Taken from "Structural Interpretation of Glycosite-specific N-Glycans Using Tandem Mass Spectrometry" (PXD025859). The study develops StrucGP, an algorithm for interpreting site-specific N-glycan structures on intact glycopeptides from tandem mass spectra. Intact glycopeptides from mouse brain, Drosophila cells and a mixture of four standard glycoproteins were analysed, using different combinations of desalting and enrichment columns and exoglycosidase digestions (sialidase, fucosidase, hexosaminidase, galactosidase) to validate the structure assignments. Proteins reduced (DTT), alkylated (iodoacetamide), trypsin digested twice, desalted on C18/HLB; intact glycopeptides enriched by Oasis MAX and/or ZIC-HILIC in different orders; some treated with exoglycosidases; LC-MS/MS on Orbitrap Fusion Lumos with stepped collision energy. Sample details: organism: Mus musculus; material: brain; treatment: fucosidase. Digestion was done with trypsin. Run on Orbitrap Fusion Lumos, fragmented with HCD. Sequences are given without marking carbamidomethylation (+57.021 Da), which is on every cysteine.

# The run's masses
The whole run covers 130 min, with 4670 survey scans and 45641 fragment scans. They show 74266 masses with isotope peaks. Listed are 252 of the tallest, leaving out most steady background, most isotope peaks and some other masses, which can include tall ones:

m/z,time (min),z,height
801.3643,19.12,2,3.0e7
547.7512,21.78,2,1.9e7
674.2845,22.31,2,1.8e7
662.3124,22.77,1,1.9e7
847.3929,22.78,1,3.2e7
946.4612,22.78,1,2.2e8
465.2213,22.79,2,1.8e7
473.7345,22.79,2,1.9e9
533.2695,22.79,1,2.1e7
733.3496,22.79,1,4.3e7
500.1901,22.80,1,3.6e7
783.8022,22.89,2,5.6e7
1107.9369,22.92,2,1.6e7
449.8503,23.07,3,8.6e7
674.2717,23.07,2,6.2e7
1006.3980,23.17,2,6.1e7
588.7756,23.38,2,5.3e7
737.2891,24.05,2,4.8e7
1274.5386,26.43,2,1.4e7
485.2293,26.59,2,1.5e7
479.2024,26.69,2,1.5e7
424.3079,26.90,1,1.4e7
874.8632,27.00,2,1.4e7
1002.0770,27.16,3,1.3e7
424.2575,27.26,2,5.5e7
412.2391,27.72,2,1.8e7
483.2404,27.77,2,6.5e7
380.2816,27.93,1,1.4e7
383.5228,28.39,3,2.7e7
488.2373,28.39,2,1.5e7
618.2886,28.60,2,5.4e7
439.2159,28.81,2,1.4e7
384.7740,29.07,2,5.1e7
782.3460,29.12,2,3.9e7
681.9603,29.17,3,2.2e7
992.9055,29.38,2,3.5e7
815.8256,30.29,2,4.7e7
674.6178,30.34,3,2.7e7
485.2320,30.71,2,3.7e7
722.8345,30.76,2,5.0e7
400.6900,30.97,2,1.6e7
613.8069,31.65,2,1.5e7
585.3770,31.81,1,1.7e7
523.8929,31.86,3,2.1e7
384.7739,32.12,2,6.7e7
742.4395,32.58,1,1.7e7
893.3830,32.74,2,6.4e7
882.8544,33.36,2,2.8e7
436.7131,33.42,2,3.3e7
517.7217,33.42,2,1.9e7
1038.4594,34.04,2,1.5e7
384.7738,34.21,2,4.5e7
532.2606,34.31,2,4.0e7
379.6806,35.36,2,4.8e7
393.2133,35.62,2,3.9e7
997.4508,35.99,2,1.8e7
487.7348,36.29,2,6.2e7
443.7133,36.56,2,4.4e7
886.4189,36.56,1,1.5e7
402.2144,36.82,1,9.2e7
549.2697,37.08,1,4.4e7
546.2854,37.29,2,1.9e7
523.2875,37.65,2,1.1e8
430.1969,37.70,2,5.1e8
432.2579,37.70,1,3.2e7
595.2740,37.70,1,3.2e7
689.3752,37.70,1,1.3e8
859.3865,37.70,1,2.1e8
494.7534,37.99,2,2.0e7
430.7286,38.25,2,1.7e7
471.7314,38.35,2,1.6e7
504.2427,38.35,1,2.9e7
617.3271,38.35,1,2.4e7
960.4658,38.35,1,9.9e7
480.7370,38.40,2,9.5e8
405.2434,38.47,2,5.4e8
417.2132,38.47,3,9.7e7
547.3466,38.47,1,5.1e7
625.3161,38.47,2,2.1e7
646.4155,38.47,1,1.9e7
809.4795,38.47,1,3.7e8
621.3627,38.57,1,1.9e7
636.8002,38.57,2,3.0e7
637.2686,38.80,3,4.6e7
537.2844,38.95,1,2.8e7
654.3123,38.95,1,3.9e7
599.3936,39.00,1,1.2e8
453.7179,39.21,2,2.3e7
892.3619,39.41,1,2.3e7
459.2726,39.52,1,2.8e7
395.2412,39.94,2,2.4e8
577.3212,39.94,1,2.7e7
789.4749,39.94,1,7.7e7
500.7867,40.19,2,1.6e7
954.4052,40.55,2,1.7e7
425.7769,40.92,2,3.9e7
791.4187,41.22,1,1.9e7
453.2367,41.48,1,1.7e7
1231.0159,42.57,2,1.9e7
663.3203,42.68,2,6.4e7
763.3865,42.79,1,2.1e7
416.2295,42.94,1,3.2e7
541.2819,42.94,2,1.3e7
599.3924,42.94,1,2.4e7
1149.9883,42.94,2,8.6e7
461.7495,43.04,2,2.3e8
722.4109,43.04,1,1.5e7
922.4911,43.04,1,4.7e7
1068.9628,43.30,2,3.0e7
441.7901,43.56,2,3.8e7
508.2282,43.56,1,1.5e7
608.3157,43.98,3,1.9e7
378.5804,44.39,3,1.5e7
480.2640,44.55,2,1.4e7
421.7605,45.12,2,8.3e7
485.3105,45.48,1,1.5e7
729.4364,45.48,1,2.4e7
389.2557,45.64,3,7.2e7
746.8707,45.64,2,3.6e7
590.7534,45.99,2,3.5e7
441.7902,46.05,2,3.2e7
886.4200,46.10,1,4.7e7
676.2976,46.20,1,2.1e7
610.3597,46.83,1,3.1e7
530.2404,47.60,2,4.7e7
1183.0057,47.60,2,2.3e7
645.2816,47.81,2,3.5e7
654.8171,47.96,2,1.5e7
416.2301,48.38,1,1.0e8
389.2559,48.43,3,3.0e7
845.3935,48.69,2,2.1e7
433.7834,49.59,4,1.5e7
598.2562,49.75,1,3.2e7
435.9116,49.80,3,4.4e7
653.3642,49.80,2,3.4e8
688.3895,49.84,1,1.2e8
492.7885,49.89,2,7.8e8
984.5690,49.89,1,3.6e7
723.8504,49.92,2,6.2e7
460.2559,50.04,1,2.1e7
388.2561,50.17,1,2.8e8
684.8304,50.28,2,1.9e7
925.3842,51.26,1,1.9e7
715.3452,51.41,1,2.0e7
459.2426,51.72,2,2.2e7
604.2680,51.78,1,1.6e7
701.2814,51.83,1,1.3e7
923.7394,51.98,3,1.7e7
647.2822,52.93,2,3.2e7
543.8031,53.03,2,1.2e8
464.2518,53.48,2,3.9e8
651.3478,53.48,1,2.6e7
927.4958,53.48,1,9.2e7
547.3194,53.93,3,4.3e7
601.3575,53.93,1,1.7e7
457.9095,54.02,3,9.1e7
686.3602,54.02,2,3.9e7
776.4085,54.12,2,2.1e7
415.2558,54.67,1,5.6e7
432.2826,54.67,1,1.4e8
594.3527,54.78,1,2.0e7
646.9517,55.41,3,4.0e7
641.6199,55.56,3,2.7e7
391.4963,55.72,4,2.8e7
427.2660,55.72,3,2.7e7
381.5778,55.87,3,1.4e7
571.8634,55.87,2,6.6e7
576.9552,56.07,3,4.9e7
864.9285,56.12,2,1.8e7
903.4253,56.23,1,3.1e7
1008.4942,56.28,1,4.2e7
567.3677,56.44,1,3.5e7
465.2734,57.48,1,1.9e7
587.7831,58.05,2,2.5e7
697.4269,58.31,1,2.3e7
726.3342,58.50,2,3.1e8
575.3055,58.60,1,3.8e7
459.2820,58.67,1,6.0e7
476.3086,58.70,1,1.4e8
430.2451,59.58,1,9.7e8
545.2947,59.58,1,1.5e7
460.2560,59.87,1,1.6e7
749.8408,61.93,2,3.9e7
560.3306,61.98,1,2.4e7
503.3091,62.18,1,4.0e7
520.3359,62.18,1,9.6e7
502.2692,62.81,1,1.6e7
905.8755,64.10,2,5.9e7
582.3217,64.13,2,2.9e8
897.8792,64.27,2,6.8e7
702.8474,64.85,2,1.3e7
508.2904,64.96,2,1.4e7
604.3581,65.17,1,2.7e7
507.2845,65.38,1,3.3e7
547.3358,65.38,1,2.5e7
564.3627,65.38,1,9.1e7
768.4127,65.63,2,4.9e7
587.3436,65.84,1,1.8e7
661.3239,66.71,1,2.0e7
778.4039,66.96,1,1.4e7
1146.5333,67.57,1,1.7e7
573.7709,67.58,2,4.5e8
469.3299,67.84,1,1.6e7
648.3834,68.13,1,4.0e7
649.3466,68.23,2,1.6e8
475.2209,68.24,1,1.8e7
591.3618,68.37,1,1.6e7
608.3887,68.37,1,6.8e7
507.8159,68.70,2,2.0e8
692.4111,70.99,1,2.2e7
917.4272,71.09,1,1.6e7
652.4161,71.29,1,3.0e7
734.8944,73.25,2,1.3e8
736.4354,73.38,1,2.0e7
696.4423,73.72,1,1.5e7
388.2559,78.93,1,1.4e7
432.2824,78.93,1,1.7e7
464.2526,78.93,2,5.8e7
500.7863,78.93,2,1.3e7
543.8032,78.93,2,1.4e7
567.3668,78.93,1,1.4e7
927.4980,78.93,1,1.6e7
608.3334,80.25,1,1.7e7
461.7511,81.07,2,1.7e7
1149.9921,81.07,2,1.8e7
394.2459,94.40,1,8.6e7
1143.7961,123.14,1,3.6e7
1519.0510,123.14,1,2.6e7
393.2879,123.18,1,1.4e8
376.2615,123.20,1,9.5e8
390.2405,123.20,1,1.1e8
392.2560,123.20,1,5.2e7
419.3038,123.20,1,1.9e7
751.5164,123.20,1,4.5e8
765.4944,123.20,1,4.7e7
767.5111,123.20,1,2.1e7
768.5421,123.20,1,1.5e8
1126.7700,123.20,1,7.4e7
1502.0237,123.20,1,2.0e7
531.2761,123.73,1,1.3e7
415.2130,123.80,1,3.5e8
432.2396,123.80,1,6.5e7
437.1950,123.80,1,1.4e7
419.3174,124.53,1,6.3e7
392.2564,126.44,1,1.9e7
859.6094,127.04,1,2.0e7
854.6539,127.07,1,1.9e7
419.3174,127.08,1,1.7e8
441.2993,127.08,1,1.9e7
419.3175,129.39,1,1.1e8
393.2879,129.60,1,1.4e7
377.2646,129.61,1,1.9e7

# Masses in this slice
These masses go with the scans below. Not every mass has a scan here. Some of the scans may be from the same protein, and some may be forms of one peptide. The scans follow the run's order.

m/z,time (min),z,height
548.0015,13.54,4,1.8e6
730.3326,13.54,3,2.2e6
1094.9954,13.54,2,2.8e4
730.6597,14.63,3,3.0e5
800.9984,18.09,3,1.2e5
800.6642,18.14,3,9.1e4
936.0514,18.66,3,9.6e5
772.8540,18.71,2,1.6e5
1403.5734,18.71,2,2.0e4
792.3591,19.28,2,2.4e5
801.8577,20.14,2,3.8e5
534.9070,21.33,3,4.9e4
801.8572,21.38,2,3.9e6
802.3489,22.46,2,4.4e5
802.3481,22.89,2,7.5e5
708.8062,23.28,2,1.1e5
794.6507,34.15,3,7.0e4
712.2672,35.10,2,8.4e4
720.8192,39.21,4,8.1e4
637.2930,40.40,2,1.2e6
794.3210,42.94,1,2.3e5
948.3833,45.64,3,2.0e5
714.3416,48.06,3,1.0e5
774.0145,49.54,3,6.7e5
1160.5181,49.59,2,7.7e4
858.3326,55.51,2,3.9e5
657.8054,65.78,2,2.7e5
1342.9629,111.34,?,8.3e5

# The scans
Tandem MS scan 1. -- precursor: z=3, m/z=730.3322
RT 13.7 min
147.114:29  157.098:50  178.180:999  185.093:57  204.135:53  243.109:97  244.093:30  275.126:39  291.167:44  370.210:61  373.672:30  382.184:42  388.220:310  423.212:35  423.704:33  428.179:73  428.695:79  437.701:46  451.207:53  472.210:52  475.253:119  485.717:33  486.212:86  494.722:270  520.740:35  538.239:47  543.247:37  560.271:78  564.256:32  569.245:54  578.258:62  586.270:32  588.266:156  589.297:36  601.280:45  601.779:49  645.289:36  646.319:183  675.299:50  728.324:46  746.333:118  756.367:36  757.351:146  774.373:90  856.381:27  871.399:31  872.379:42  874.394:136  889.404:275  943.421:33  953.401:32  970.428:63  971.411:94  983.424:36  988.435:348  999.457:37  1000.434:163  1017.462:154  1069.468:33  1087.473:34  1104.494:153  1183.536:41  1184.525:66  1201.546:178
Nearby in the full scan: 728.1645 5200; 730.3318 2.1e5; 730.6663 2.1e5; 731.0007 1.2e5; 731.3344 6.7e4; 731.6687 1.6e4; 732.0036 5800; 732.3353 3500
Leading candidate: GGQAHHGTQNPSQDQGNSPSGK - secure, 99%
Source protein: Semenogelin-2 (SEMG2, Q02383, Homo sapiens)
Fragment ions: 147.114 y1 | 157.098 int. PS-CO | 185.093 int. PS | 204.135 y2 | 243.109 b3 | 244.093 int. QD | 275.126 int. HH | 291.167 y3 | 370.210 y4-H2O | 373.672 b8 2+ | 388.220 y4 | 423.212 a5 | 428.179 int. PSQD | 428.695 b9-H2O 2+ | 437.701 b9 2+ | 451.207 b5 | 475.253 y5 | 485.717 b10-H2O 2+ | 486.212 b10-NH3 2+ | 494.722 b10 2+ | 543.247 b11 2+ | 560.271 a6 | 588.266 b6 | 589.297 y6 | 601.280 y12 2+ | 601.779 y12 2+ iso1 | 645.289 b7 | 646.319 y7 | 728.324 b8-H2O | 746.333 b8 | 756.367 y8-H2O | 757.351 y8-NH3 | 774.373 y8 | 856.381 b9-H2O | 871.399 y9-H2O | 872.379 y9-NH3 | 874.394 b9 | 889.404 y9 | 970.428 b10-H2O | 971.411 b10-NH3 | 988.435 b10 | 999.457 y10-H2O | 1000.434 y10-NH3 | 1017.462 y10 | 1087.473 y11-NH3 | 1104.494 y11 | 1183.536 y12-H2O | 1184.525 y12-NH3 | 1201.546 y12

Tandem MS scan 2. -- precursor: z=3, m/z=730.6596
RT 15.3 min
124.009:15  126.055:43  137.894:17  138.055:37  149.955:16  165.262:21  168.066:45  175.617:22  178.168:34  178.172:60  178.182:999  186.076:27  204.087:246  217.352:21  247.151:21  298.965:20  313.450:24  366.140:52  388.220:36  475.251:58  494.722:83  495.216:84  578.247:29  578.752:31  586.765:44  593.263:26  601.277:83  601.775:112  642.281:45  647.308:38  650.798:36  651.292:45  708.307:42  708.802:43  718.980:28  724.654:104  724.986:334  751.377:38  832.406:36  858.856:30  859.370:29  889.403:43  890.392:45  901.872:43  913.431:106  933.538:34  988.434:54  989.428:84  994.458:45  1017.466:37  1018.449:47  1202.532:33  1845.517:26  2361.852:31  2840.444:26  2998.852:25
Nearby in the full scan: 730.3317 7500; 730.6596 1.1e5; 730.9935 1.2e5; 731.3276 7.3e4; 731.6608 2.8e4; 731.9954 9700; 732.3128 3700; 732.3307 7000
Relative to scan 1, this peptide measures about 0.98 Da heavier. The peaks in common include that scan's b10, b10 2+, y4 and y5. Shifted by that mass, divided by the ion's charge: that scan's y7 to 647.308, y9 to 890.392, y10 to 1018.449, y12 to 1202.532, y12 2+ to 601.775.
Leading candidate: GGQAHHGTQNPSQDQGN[+0.9840]SPSGK - favoured, 80%
Source protein: Semenogelin-2 (SEMG2, Q02383, Homo sapiens), if the peptide is right
Fragment ions: 388.220 y4 | 475.251 y5 | 494.722 b10 2+ | 578.247 b12-NH3 2+ | 578.752 b12-NH3 2+ iso1 | 586.765 b12 2+ | 593.263 y12-NH3 2+ | 601.775 y12 2+ | 642.281 b13-NH3 2+ | 647.308 y7 | 650.798 b13 2+ | 708.307 b14 2+ | 724.654 p-H2O 3+ | 724.986 p-NH3 3+ | 890.392 y9 | 901.872 b18 2+ | 988.434 b10 | 1018.449 y10 | 1202.532 y12

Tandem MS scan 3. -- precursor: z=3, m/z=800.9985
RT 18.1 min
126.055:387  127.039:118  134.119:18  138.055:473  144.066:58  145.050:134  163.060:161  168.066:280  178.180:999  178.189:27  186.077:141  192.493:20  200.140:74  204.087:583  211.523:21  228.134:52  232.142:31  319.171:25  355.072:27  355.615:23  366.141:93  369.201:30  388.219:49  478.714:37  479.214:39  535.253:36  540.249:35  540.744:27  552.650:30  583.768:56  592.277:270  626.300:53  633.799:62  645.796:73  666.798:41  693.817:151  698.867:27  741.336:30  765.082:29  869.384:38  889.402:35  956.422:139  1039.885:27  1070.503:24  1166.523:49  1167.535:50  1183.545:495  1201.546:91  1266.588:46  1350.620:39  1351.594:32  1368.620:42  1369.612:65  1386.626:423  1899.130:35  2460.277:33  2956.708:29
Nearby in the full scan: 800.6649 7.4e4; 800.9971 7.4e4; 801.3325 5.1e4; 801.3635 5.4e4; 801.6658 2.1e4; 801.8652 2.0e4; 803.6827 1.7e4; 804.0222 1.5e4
Leading candidate: N[+1216.4229]LSQDQEHGR picked at isotope +1 - probable, 90%
Source protein: Semenogelin-2 (SEMG2, Q02383, Homo sapiens)
Fragment ions: 138.055 HexNAc fragment oxonium | 144.066 HexNAc fragment oxonium | 168.066 HexNAc-2H2O oxonium | 186.077 HexNAc-H2O oxonium | 200.140 a2 | 204.087 HexNAc oxonium | 228.134 b2 | 232.142 y2 | 366.141 HexHexNAc oxonium | 369.201 y3 | 478.714 y8 2+ | 479.214 y8 2+ iso1 | 535.253 y9 2+ | 540.249 b5-H2O | 592.277 Y0 2+ | 626.300 y5 | 693.817 Y1 2+ | 741.336 y6 | 869.384 y7 | 956.422 y8 | 1183.545 Y0 | 1386.626 Y1

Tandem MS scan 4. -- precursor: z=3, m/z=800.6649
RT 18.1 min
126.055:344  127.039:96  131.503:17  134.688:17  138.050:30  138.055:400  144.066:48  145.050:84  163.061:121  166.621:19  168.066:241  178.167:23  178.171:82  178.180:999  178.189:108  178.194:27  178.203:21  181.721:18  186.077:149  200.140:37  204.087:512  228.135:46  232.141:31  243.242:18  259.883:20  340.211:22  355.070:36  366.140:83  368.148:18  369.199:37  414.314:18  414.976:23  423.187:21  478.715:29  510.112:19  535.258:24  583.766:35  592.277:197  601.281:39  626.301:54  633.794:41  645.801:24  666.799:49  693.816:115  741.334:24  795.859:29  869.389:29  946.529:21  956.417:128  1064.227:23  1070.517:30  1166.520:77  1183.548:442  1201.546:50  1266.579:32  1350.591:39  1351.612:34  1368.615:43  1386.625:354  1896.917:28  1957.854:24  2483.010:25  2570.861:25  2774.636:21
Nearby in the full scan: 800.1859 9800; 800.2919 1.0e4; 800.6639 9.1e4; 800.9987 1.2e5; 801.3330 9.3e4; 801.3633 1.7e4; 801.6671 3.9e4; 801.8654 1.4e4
Leading candidate: N[+1216.4229]LSQDQEHGR - probable, 90%
Source protein: Semenogelin-2 (SEMG2, Q02383, Homo sapiens)
Fragment ions: 138.055 HexNAc fragment oxonium | 144.066 HexNAc fragment oxonium | 168.066 HexNAc-2H2O oxonium | 186.077 HexNAc-H2O oxonium | 200.140 a2 | 204.087 HexNAc oxonium | 228.135 b2 | 232.141 y2 | 366.140 HexHexNAc oxonium | 369.199 y3 | 478.715 y8 2+ | 535.258 y9 2+ | 592.277 Y0 2+ | 626.301 y5 | 693.816 Y1 2+ | 741.334 y6 | 869.389 y7 | 956.417 y8 | 1183.548 Y0 | 1386.625 Y1

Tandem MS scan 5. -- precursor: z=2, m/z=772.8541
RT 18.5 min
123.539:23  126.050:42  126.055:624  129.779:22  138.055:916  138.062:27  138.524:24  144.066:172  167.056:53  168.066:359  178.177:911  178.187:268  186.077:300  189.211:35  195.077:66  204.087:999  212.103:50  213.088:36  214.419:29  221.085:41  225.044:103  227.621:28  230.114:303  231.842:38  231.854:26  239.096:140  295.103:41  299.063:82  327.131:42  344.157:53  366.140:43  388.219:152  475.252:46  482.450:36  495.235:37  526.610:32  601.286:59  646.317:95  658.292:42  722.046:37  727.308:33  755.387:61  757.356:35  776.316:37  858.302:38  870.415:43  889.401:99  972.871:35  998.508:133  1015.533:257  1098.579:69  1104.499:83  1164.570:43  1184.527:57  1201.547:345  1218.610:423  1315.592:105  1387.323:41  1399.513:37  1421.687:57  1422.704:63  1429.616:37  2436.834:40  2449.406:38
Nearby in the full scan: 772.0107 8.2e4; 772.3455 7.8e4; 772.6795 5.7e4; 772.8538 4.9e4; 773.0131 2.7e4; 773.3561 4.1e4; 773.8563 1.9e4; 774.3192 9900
Relative to scan 1, the neutral mass is about 644.28 Da lighter. The peaks in common include scan 1's y4, y5, y7, y9, y11 and y12. Shifted by that mass: that scan's b9 to 230.114 (b2 here), b10 to 344.157 (b3 here).
Leading candidate: TQNPSQDQGNSPSGK - secure, 99%
Source protein: Semenogelin-2 (SEMG2, Q02383, Homo sapiens) (or a close relative)
Fragment ions: 212.103 b2-H2O | 213.088 b2-NH3 | 230.114 b2 | 327.131 b3-NH3 | 344.157 b3 | 388.219 y4 | 475.252 y5 | 646.317 y7 | 757.356 y8-NH3 | 889.401 y9 | 1104.499 y11 | 1184.527 y12-NH3 | 1201.547 y12 | 1315.592 y13

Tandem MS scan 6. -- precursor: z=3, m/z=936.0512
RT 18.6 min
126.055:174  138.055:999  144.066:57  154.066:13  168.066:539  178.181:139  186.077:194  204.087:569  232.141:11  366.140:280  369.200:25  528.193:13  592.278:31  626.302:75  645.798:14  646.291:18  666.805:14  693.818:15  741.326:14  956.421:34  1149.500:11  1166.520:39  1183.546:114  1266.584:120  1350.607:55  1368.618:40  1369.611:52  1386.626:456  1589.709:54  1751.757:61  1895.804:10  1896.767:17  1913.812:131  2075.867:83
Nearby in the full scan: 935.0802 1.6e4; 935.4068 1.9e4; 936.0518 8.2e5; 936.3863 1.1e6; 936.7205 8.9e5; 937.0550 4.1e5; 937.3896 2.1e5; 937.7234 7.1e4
Leading candidate: N[+1622.5816]LSQDQEHGR - probable, 90%
Source protein: Semenogelin-2 (SEMG2, Q02383, Homo sapiens)
Fragment ions: 138.055 HexNAc fragment oxonium | 144.066 HexNAc fragment oxonium | 168.066 HexNAc-2H2O oxonium | 186.077 HexNAc-H2O oxonium | 204.087 HexNAc oxonium | 232.141 y2 | 366.140 HexHexNAc oxonium | 369.200 y3 | 528.193 Hex2HexNAc oxonium | 592.278 Y0 2+ | 626.302 y5 | 693.818 Y1 2+ | 741.326 y6 | 956.421 y8 | 1183.546 Y0 | 1386.626 Y1 | 1589.709 Y2 | 1751.757 Y3 | 1913.812 Y4 | 2075.867 Y5

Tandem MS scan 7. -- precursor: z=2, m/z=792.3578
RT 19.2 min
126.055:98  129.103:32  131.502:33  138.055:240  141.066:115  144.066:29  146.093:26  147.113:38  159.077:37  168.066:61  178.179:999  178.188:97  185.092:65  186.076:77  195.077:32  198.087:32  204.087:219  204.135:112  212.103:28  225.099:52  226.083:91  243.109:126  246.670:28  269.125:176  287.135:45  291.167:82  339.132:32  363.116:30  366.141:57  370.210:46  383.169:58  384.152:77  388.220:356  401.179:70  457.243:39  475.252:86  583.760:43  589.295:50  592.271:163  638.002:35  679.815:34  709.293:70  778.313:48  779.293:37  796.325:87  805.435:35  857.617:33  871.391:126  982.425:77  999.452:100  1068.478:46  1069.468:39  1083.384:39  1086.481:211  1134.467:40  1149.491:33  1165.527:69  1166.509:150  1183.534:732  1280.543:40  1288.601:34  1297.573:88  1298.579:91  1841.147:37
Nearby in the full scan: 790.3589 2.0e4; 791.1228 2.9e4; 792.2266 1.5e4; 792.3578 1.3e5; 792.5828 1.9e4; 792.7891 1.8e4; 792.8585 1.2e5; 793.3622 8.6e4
Compared with scan 1, this peptide measures about 605.27 Da lighter. Recurring here: scan 1's y1, y2, y3, y4, y5 and y6.
Leading candidate: GTQNPSQD[-18.0106]QGNSPSGK - probable, 85%
Source protein: Semenogelin-2 (SEMG2, Q02383, Homo sapiens) (or a close relative)
Fragment ions: 129.103 y1-H2O | 141.066 b2-H2O | 147.113 y1 | 159.077 b2 | 185.092 int. PS | 198.087 int. QD[-18.0106]-CO | 204.135 y2 | 212.103 int. NP | 226.083 int. QD[-18.0106] | 243.109 int. QN | 269.125 b3-H2O | 287.135 b3 | 291.167 y3 | 370.210 y4-H2O | 383.169 b4-H2O | 384.152 b4-NH3 | 388.220 y4 | 401.179 b4 | 457.243 y5-H2O | 475.252 y5 | 583.760 y12-NH3 2+ | 589.295 y6 | 592.271 y12 2+ | 871.391 y9 | 982.425 y10-NH3 | 999.452 y10 | 1068.478 y11-H2O | 1086.481 y11 | 1165.527 y12-H2O | 1166.509 y12-NH3 | 1183.534 y12 | 1280.543 y13-NH3 | 1297.573 y13 | 1298.579 y13 iso1

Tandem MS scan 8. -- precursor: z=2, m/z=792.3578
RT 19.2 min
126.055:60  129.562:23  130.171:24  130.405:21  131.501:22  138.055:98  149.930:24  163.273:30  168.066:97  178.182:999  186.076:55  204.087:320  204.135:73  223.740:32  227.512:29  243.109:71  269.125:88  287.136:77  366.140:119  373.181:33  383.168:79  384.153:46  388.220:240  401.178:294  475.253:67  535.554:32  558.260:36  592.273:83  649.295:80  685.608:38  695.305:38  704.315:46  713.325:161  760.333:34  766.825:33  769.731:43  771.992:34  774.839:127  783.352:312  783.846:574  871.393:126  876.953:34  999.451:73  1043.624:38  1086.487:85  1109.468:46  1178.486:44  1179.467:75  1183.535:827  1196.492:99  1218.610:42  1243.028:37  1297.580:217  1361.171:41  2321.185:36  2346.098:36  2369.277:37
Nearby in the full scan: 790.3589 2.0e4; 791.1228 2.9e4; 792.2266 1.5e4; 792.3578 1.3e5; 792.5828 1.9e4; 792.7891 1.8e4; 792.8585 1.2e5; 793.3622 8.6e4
Same precursor as scan 7 and at about the same time. Recurring here: that scan's y4, y5, y9, y10, y11, y12, y12 2+ and y13.
Leading candidate: GTQNPSQD[-18.0106]QGNSPSGK - probable, 85%
Source protein: Semenogelin-2 (SEMG2, Q02383, Homo sapiens) (or a close relative)
Fragment ions: 204.135 y2 | 243.109 int. QN | 269.125 b3-H2O | 287.136 b3 | 373.181 a4 | 383.168 b4-H2O | 384.153 b4-NH3 | 388.220 y4 | 401.178 b4 | 475.253 y5 | 592.273 y12 2+ | 649.295 y13 2+ | 704.315 y14-H2O 2+ | 713.325 b7 | 783.352 p-H2O 2+ | 783.846 p-NH3 2+ | 871.393 y9 | 999.451 y10 | 1086.487 y11 | 1109.468 b11 | 1178.486 b12-H2O | 1179.467 b12-NH3 | 1183.535 y12 | 1196.492 b12 | 1297.580 y13

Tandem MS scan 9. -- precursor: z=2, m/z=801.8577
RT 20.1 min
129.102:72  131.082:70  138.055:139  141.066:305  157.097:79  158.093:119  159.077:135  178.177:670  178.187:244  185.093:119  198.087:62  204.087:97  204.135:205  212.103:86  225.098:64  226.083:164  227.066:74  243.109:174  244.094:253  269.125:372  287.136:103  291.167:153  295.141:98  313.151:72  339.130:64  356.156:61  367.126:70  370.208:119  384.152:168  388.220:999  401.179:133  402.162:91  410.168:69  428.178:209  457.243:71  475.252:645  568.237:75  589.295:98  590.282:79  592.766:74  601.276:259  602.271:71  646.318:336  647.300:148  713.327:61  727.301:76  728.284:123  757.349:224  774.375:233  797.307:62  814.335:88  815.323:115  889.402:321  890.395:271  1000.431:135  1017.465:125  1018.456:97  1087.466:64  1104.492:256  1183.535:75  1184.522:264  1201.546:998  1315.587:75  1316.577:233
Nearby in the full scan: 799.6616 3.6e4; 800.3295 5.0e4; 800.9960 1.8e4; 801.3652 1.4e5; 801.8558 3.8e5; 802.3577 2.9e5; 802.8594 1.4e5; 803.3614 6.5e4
Compared with scan 7, this peptide measures about 19.00 Da heavier. Shared peaks include scan 7's b2, b3, y2, y3, y4, y5 and y6. Moved by the same mass: that scan's y13 to 1316.577.
Leading candidate: GTQN[+0.9840]PSQDQGNSPSGK - probable, 95%
Source protein: Semenogelin-2 (SEMG2, Q02383, Homo sapiens) (or a close relative)
Fragment ions: 129.102 y1-H2O | 131.082 a2 | 141.066 b2-H2O | 157.097 int. PS-CO | 159.077 b2 | 185.093 int. PS | 204.135 y2 | 244.094 int. QN[+0.9840] | 269.125 b3-H2O | 287.136 b3 | 291.167 y3 | 295.141 int. PSQ-H2O | 313.151 int. PSQ | 356.156 int. GNSP | 370.208 y4-H2O | 384.152 b4-H2O | 388.220 y4 | 402.162 b4 | 428.178 int. QN[+0.9840]PS | 457.243 y5-H2O | 475.252 y5 | 568.237 b6-H2O | 589.295 y6 | 592.766 y12-NH3 2+ | 601.276 y12 2+ | 646.318 y7 | 757.349 y8-NH3 | 774.375 y8 | 889.402 y9 | 1000.431 y10-NH3 | 1017.465 y10 | 1087.466 y11-NH3 | 1104.492 y11 | 1183.535 y12-H2O | 1184.522 y12-NH3 | 1201.546 y12 | 1316.577 y13

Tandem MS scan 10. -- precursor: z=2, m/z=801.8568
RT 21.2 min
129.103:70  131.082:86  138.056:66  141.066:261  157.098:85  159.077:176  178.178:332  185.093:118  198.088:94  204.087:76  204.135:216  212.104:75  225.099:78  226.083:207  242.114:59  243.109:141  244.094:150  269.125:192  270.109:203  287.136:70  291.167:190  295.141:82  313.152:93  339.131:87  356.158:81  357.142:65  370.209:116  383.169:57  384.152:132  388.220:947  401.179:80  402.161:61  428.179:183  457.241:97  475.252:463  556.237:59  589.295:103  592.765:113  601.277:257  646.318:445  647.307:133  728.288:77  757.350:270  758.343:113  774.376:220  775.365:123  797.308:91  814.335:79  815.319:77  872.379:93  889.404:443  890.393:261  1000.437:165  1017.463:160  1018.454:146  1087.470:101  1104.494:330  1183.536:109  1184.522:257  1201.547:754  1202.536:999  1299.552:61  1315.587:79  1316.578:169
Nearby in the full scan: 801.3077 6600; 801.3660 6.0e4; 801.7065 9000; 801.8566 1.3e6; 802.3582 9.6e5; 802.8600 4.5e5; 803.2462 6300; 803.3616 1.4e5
The same precursor as scan 9. Recurring here: scan 9's y7, y8, y9, y10, y11, y12, y12 2+ and y13.
Leading candidate: GTQN[+0.9840]PSQDQGNSPSGK - probable, 95%
Source protein: Semenogelin-2 (SEMG2, Q02383, Homo sapiens) (or a close relative)
Fragment ions: 129.103 y1-H2O | 131.082 a2 | 141.066 b2-H2O | 157.098 int. PS-CO | 159.077 b2 | 185.093 int. PS | 204.135 y2 | 242.114 int. PSG | 244.094 int. QN[+0.9840] | 269.125 b3-H2O | 270.109 b3-NH3 | 287.136 b3 | 291.167 y3 | 295.141 int. PSQ-H2O | 313.152 int. PSQ | 356.158 int. GNSP | 370.209 y4-H2O | 384.152 b4-H2O | 388.220 y4 | 402.161 b4 | 428.179 int. QN[+0.9840]PS | 457.241 y5-H2O | 475.252 y5 | 556.237 int. PSQDQ | 589.295 y6 | 592.765 y12-NH3 2+ | 601.277 y12 2+ | 646.318 y7 | 757.350 y8-NH3 | 774.376 y8 | 872.379 y9-NH3 | 889.404 y9 | 1000.437 y10-NH3 | 1017.463 y10 | 1087.470 y11-NH3 | 1104.494 y11 | 1183.536 y12-H2O | 1184.522 y12-NH3 | 1201.547 y12 | 1299.552 y13-NH3 | 1316.578 y13

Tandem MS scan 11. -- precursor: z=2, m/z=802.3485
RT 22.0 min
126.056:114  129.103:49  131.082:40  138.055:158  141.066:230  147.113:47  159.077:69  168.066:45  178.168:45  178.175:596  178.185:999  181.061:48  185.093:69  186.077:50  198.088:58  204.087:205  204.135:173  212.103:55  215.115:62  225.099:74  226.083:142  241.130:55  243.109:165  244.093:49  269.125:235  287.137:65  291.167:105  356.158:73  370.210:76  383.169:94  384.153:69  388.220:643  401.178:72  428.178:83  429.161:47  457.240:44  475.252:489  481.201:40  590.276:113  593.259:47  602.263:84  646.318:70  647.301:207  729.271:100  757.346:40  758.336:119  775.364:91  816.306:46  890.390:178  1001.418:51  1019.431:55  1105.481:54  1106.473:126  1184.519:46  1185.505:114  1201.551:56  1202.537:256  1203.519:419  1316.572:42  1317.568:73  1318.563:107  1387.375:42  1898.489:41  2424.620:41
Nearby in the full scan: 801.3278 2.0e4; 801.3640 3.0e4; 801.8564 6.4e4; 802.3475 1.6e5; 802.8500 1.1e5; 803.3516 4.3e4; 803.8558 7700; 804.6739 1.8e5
Against scan 9, this peptide measures about 0.98 Da heavier. The peaks in common include that scan's b2, b3, y2, y3, y4 and y5. Shifted by that mass: that scan's y6 to 590.276, y7 to 647.301, y8 to 775.364, y9 to 890.390, y13 to 1317.568.
Leading candidate: GTQNPSQ[+0.9840]DQGN[+0.9840]SPSGK - secure, 99%
Source protein: Semenogelin-2 (SEMG2, Q02383, Homo sapiens) (or a close relative)
Fragment ions: 129.103 y1-H2O | 131.082 a2 | 141.066 b2-H2O | 147.113 y1 | 159.077 b2 | 185.093 int. PS | 204.135 y2 | 212.103 int. NP | 215.115 int. QN-CO | 243.109 int. QN | 244.093 int. DQ | 269.125 b3-H2O | 287.137 b3 | 291.167 y3 | 370.210 y4-H2O | 383.169 b4-H2O | 384.153 b4-NH3 | 388.220 y4 | 401.178 b4 | 428.178 int. NPSQ[+0.9840] | 429.161 int. PSQ[+0.9840]D | 457.240 y5-H2O | 475.252 y5 | 481.201 b5-NH3 | 590.276 y6 | 593.259 y12-H2O 2+ | 602.263 y12 2+ | 647.301 y7 | 757.346 y8-H2O | 758.336 y8-NH3 | 775.364 y8 | 890.390 y9 | 1001.418 y10-H2O | 1019.431 y10 | 1106.473 y11 | 1185.505 y12-H2O | 1203.519 y12 | 1317.568 y13 | 1318.563 y13 iso1

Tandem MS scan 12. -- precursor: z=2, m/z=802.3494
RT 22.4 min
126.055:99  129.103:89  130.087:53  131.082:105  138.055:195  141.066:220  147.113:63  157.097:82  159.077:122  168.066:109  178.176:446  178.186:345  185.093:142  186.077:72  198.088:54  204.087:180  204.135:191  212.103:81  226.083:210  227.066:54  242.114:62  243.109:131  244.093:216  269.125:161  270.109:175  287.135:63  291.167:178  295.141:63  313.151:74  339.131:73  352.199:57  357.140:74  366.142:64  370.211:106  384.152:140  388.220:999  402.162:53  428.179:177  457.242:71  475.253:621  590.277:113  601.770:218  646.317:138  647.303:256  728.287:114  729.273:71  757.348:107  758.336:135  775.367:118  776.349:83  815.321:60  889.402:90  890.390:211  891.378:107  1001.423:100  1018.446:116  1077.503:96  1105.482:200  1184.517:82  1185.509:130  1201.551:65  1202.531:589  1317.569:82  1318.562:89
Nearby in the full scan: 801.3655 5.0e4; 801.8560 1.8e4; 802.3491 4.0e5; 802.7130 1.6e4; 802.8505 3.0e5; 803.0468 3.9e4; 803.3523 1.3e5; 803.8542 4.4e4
The same precursor as scan 11 and at about the same time. A modification may sit on another residue here, which would move the fragments between the two sites. Shared peaks include scan 11's y3, y4, y5, y6, y7, y8, y9 and y13.
Leading candidate: GTQN[+0.9840]PSQDQGN[+0.9840]SPSGK - secure, 98%
Source protein: Semenogelin-2 (SEMG2, Q02383, Homo sapiens) (or a close relative)
Fragment ions: 129.103 y1-H2O | 130.087 y1-NH3 | 131.082 a2 | 141.066 b2-H2O | 147.113 y1 | 157.097 int. PS-CO | 159.077 b2 | 185.093 int. PS | 204.135 y2 | 242.114 int. PSG | 244.093 int. QN[+0.9840] | 269.125 b3-H2O | 270.109 b3-NH3 | 287.135 b3 | 291.167 y3 | 295.141 int. PSQ-H2O | 313.151 int. PSQ | 357.140 int. GN[+0.9840]SP | 370.211 y4-H2O | 384.152 b4-H2O | 388.220 y4 | 402.162 b4 | 428.179 int. QN[+0.9840]PS | 457.242 y5-H2O | 475.253 y5 | 590.277 y6 | 601.770 y12 2+ | 647.303 y7 | 757.348 y8-H2O | 758.336 y8-NH3 | 775.367 y8 | 890.390 y9 | 1001.423 y10-NH3 | 1018.446 y10 | 1105.482 y11 | 1184.517 y12-H2O | 1185.509 y12-NH3 | 1202.531 y12 | 1317.569 y13 | 1318.562 y13 iso1

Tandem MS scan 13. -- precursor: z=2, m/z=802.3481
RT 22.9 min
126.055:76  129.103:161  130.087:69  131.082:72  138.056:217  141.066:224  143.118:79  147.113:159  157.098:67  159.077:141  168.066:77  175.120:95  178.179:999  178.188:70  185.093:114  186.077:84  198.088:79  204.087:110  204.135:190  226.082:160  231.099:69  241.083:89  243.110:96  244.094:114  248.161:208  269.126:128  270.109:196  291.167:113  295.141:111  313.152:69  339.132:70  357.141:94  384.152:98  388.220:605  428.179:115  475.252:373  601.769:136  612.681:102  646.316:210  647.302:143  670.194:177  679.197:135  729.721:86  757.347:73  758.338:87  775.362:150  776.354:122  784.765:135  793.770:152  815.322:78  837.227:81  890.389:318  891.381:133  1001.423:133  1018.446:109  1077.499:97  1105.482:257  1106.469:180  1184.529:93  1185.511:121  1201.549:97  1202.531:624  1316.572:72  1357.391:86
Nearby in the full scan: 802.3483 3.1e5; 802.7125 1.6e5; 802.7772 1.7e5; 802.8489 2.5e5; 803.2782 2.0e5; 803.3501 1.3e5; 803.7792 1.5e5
The same precursor as scan 11. A modification may sit on another residue here, which would move the fragments between the two sites. The peaks in common include scan 11's y1, y2, y3, y4, y5, y7, y8 and y9.
Leading candidate: GTQ[+0.9840]NPSQDQGN[+0.9840]SPSGK - uncertain, 60% / GTQN[+0.9840]PSQDQGN[+0.9840]SPSGK - outside chance, 30%
The peaks do not settle the modification site.
Source protein: Semenogelin-2 (SEMG2, Q02383, Homo sapiens) (or a close relative)
Fragment ions for the leading candidate: 129.103 y1-H2O | 130.087 y1-NH3 | 131.082 a2 | 141.066 b2-H2O | 147.113 y1 | 157.098 int. PS-CO | 159.077 b2 | 185.093 int. PS | 204.135 y2 | 231.099 int. TQ[+0.9840] | 244.094 int. Q[+0.9840]N | 270.109 b3-H2O | 291.167 y3 | 295.141 int. PSQ-H2O | 313.152 int. PSQ | 357.141 int. GN[+0.9840]SP | 384.152 b4-H2O | 388.220 y4 | 428.179 int. Q[+0.9840]NPS | 475.252 y5 | 601.769 y12 2+ | 647.302 y7 | 757.347 y8-H2O | 758.338 y8-NH3 | 775.362 y8 | 890.389 y9 | 1001.423 y10-NH3 | 1018.446 y10 | 1105.482 y11 | 1184.529 y12-H2O | 1185.511 y12-NH3 | 1202.531 y12 | 1316.572 y13

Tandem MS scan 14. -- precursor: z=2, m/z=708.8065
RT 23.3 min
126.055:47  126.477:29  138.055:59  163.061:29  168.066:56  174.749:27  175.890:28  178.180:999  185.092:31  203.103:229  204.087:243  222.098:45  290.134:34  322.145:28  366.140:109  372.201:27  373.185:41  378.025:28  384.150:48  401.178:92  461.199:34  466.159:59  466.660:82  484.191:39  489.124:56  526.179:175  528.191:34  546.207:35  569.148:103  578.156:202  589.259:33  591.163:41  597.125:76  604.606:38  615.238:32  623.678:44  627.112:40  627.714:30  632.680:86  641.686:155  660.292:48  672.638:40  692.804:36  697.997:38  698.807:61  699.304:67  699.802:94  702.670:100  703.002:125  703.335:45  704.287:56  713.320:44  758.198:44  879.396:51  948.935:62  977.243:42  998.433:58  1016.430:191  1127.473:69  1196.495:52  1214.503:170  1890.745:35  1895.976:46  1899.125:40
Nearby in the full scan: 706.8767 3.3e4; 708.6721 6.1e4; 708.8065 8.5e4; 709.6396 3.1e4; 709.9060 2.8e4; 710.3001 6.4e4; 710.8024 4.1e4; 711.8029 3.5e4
Compared with scan 7, this peptide measures about 167.10 Da lighter. The peaks in common include that scan's b4. Moved by the same mass: that scan's y9 to 704.287 (y7 here), y12 to 1016.430 (y10 here).
Leading candidate: GTQNPSQDQGNSPS - probable, 90%
Source protein: Semenogelin-2 (SEMG2, Q02383, Homo sapiens) (or a close relative)
Fragment ions: 185.092 y2-H2O | 203.103 y2 | 290.134 y3 | 373.185 a4 | 384.150 b4-NH3 | 401.178 b4 | 461.199 y5 | 589.259 y6 | 699.802 p-H2O 2+ | 704.287 y7 | 713.320 b7 | 1016.430 y10 | 1127.473 b11 | 1196.495 b12-H2O | 1214.503 b12

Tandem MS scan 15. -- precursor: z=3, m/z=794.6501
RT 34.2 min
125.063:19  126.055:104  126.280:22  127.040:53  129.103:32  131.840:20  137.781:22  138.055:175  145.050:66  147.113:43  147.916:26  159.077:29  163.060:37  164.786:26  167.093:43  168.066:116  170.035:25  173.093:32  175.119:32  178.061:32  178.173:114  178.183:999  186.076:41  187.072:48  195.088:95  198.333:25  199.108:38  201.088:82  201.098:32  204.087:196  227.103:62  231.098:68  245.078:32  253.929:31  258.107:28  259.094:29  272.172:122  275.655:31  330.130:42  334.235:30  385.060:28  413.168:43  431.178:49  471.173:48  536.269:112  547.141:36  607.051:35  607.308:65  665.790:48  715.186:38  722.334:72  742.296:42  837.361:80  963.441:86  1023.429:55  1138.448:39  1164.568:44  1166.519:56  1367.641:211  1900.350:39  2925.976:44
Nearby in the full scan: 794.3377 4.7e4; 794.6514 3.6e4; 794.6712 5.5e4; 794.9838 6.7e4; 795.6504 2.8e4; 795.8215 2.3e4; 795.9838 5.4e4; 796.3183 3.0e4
Leading candidate: AETEEAEEPEEDGEDN[+0.9840]ASGSASK - probable, 90%
Source protein: Microtubule-associated protein 1B (Map1b, P14873)
Fragment ions: 129.103 y1-H2O | 147.113 y1 | 173.093 a2 | 201.088 b2 | 413.168 b4-H2O | 431.178 b4 | 536.269 y6 | 607.308 y7 | 722.334 y8 | 742.296 b7-H2O | 837.361 y9 | 1023.429 y11 | 1138.448 y12

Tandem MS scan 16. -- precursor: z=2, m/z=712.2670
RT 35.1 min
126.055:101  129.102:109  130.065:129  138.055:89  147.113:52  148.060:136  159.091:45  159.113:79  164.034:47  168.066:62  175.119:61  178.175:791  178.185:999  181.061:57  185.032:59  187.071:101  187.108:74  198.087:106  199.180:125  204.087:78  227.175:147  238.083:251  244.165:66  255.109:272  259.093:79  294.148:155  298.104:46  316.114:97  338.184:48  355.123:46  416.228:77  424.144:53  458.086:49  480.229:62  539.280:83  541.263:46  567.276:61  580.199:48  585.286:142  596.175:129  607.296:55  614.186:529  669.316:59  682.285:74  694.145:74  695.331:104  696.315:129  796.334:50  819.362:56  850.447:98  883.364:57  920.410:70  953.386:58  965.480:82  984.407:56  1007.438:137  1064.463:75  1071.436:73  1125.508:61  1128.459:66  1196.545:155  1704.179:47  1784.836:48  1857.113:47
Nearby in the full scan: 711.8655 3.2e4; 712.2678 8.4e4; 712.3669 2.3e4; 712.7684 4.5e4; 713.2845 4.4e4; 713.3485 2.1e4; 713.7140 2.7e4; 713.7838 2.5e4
Leading candidate: S[+79.9663]QGSTSNSDWM[+15.9949]K - probable, 90%
Source protein: Microtubule-associated protein 1B (Map1b, P14873)
Fragment ions: 129.102 y1-H2O | 147.113 y1 | 159.091 imm(W) | 198.087 b2-H3PO4 | 255.109 b3-H3PO4 | 294.148 y2 | 416.228 y3-CH4SO | 480.229 y3 | 682.285 y5 | 796.334 y6 | 819.362 y7-CH4SO | 883.364 y7 | 920.410 y8-CH4SO | 984.407 y8 | 1007.438 y9-CH4SO | 1064.463 y10-CH4SO | 1071.436 y9 | 1128.459 y10

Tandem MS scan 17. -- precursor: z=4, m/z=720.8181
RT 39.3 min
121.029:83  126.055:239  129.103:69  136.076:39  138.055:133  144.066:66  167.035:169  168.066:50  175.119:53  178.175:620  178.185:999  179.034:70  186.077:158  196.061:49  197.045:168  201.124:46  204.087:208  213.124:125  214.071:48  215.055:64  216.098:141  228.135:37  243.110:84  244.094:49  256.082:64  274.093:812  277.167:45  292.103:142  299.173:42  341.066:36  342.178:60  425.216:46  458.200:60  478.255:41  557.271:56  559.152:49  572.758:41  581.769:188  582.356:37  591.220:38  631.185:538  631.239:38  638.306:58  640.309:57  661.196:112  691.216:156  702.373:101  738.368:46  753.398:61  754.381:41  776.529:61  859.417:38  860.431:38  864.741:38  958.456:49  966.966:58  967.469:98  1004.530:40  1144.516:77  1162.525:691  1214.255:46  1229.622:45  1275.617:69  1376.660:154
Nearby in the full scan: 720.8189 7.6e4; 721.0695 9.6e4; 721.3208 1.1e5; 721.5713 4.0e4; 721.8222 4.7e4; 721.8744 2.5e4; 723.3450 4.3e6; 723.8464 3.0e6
Leading candidate: no reliable match

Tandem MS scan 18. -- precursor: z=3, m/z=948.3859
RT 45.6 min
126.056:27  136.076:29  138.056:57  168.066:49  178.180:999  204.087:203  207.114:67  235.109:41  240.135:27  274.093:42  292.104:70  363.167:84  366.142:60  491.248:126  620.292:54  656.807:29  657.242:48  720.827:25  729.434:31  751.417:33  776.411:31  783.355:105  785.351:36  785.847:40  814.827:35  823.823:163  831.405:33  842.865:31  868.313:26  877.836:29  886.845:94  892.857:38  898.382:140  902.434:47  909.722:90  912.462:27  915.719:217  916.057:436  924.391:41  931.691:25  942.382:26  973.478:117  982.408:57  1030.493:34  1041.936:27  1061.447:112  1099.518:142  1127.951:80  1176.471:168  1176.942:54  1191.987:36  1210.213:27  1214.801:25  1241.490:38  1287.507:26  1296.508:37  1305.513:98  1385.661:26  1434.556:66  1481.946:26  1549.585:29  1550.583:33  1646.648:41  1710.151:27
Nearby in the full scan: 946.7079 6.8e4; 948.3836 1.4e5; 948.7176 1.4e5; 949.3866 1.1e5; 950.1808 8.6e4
Leading candidate: AYQKPENAAGS[+79.9663]PDEEDYDYESQEK - secure, 99%
Source protein: Microtubule-associated protein 1B (Map1b, P14873)
Fragment ions: 136.076 imm(Y) | 207.114 a2 | 235.109 b2 | 363.167 b3 | 491.248 y4 | 620.292 y5 | 720.827 b14-H3PO4 2+ | 783.355 y6 | 785.351 b15-H3PO4 2+ | 785.847 b15-H3PO4 2+ iso1 | 814.827 y13-H2O 2+ | 823.823 y13 2+ | 831.405 b7 | 842.865 b16-H3PO4 2+ | 886.845 y15-H3PO4 2+ | 898.382 y7 | 902.434 b8 | 915.719 p-H3PO4 3+ | 916.057 p-H3PO4 3+ iso1 | 924.391 b17-H3PO4 2+ | 942.382 p-H2O 3+ | 973.478 b9 | 1030.493 b10 | 1061.447 y8 | 1099.518 b11-H3PO4 | 1127.951 b20-H3PO4 2+ | 1176.471 y9 | 1176.942 b20 2+ | 1287.507 y10-H2O | 1296.508 y22-NH3 2+ | 1305.513 y10 | 1434.556 y11 | 1549.585 y12 | 1550.583 y12 iso1 | 1646.648 y13

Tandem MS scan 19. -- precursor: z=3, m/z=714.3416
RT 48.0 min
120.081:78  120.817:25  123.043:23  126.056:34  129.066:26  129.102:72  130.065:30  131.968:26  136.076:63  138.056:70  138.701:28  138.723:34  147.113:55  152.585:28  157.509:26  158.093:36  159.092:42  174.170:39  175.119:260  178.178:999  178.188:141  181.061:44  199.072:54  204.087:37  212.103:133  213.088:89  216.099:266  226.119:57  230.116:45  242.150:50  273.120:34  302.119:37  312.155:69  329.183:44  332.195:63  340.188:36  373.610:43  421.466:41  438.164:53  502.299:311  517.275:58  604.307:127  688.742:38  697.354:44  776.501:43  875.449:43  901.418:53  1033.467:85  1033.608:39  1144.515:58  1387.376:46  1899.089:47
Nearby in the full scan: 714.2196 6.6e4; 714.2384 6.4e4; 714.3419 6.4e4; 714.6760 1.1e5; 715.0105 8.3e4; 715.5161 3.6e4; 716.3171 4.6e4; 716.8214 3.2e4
Leading candidate: SQIQTPNPNQDQWSGQNAK - probable, 90%
Source protein: Semenogelin-2 (SEMG2, Q02383, Homo sapiens)
Fragment ions: 129.102 y1-H2O | 147.113 y1 | 159.092 imm(W) | 199.072 b2-NH3 | 216.099 b2 | 273.120 int. SGQ | 312.155 b3-NH3 | 329.183 b3 | 332.195 y3 | 517.275 y5 | 604.307 y6 | 901.418 y8-NH3 | 1033.467 y9 | 1144.515 y10-NH3

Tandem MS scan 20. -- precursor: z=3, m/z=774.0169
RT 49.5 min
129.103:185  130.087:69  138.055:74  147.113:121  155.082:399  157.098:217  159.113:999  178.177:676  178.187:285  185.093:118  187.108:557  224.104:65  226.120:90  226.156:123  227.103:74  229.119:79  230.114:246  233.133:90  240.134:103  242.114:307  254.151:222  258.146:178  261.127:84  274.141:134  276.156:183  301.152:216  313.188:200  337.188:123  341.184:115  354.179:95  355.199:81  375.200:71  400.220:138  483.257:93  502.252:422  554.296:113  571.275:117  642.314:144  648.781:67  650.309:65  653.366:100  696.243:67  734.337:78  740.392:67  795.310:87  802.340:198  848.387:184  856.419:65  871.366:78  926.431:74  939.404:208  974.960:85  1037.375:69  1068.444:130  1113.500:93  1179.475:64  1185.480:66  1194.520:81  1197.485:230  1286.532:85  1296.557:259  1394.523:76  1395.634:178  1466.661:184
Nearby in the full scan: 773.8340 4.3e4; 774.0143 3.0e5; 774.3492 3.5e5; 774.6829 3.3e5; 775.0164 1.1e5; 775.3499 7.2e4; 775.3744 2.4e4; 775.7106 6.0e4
Leading candidate: SVSPGVTQAVVEEHCAS[+79.9663]PEEK - secure, 98%
Source protein: Microtubule-associated protein 1B (Map1b, P14873)
Fragment ions: 129.103 y1-H2O | 130.087 y1-NH3 | 147.113 y1 | 155.082 int. PG | 157.098 int. GV | 159.113 a2 | 185.093 int. SP | 187.108 b2 | 224.104 int. SPG-H2O | 227.103 int. PE | 229.119 int. VE | 230.114 int. TQ | 242.114 int. SPG | 254.151 int. PGV | 258.146 y2-H2O | 274.141 b3 | 276.156 y2 | 301.152 int. TQA | 341.184 int. VSPG | 355.199 int. PGVT | 400.220 int. VTQA | 483.257 int. PGVTQ | 502.252 y4 | 554.296 int. PGVTQA | 571.275 y5-H3PO4 | 642.314 y6-H3PO4 | 648.781 y11-H3PO4 2+ | 802.340 y7-H3PO4 | 848.387 y15-H3PO4 2+ | 926.431 y17-H3PO4 2+ | 939.404 y8-H3PO4 | 974.960 y18-H3PO4 2+ | 1037.375 y8 | 1068.444 y9-H3PO4 | 1197.485 y10-H3PO4 | 1296.557 y11-H3PO4 | 1394.523 y11 | 1395.634 y12-H3PO4 | 1466.661 y13-H3PO4

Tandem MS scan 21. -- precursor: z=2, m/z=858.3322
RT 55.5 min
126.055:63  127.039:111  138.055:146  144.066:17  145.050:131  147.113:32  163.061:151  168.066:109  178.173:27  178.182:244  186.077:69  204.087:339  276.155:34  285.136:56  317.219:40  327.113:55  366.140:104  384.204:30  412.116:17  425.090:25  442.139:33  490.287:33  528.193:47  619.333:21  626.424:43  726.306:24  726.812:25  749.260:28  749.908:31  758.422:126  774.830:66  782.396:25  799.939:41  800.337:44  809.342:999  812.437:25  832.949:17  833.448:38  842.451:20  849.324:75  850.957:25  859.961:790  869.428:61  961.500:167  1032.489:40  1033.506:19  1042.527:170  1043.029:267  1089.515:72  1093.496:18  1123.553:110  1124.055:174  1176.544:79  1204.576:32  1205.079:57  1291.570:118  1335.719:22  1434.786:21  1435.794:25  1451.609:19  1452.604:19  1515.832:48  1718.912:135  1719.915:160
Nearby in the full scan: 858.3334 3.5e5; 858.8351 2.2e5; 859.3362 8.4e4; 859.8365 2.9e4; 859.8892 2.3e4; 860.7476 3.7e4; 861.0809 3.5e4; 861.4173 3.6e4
Leading candidate: S[+79.9663]PCDSGYSYETIEK - secure, 99%
Source protein: Microtubule-associated protein 1B (Map1b, P14873)
Fragment ions: 147.113 y1 | 276.155 y2 | 327.113 b3-H3PO4 | 425.090 b3 | 442.139 b4-H3PO4 | 490.287 y4 | 619.333 y5 | 726.306 y12 2+ | 726.812 y12 2+ iso1 | 749.260 b7-H3PO4 | 774.830 y13 2+ | 782.396 y6 | 809.342 p-H3PO4 2+ | 849.324 p-H2O 2+ | 869.428 y7 | 1032.489 y8 | 1089.515 y9 | 1176.544 y10 | 1291.570 y11 | 1451.609 y12 | 1452.604 y12 iso1

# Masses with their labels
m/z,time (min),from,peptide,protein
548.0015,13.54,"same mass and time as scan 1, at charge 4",GGQAHHGTQNPSQDQGNSPSGK,SEMG2
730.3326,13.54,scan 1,GGQAHHGTQNPSQDQGNSPSGK,SEMG2
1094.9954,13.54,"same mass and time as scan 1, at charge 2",GGQAHHGTQNPSQDQGNSPSGK,SEMG2
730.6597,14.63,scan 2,GGQAHHGTQNPSQDQGN[+0.9840]SPSGK (uncertain),"SEMG2, if the peptide is right"
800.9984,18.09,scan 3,N[+1216.4229]LSQDQEHGR picked at isotope +1,SEMG2
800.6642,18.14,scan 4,N[+1216.4229]LSQDQEHGR,SEMG2
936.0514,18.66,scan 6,N[+1622.5816]LSQDQEHGR,SEMG2
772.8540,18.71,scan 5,TQNPSQDQGNSPSGK,SEMG2 (or a close relative)
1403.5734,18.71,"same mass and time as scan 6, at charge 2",N[+1622.5816]LSQDQEHGR,SEMG2
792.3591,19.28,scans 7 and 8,GTQNPSQD[-18.0106]QGNSPSGK,SEMG2 (or a close relative)
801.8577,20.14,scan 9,GTQN[+0.9840]PSQDQGNSPSGK,SEMG2 (or a close relative)
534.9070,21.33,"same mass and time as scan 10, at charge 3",GTQN[+0.9840]PSQDQGNSPSGK,SEMG2 (or a close relative)
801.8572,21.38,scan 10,GTQN[+0.9840]PSQDQGNSPSGK,SEMG2 (or a close relative)
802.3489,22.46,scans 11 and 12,GTQNPSQ[+0.9840]DQGN[+0.9840]SPSGK,SEMG2 (or a close relative)
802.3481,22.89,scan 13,GTQ[+0.9840]NPSQDQGN[+0.9840]SPSGK (site uncertain),SEMG2 (or a close relative)
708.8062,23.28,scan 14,GTQNPSQDQGNSPS,SEMG2 (or a close relative)
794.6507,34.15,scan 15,AETEEAEEPEEDGEDN[+0.9840]ASGSASK,Map1b
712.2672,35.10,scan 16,S[+79.9663]QGSTSNSDWM[+15.9949]K,Map1b
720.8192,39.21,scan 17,unknown,-
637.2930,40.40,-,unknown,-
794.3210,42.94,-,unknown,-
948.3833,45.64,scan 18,AYQKPENAAGS[+79.9663]PDEEDYDYESQEK,Map1b
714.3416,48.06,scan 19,SQIQTPNPNQDQWSGQNAK,SEMG2
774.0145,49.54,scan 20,SVSPGVTQAVVEEHCAS[+79.9663]PEEK,Map1b
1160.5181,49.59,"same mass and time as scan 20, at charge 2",SVSPGVTQAVVEEHCAS[+79.9663]PEEK,Map1b
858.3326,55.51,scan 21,S[+79.9663]PCDSGYSYETIEK,Map1b
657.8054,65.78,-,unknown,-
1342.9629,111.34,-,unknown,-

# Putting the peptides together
- Scans 1, 3, 4, 5, 6, 7, 8, 9, 10, 11, 12, 13, 14 and 19: 6 peptides of Semenogelin-2 (SEMG2, Q02383, Homo sapiens). These scans cover residues 132-153, 272-281 and 506-524 of its 582 residues. 3 of the peptides could also come from a close relative. Scan 2 may belong here too.
- Scans 15, 16, 18, 20 and 21: 5 peptides of Microtubule-associated protein 1B (Map1b, P14873). These scans cover residues 336-347, 943-965, 1291-1311, 1867-1890 and 1911-1924 of its 2464 residues.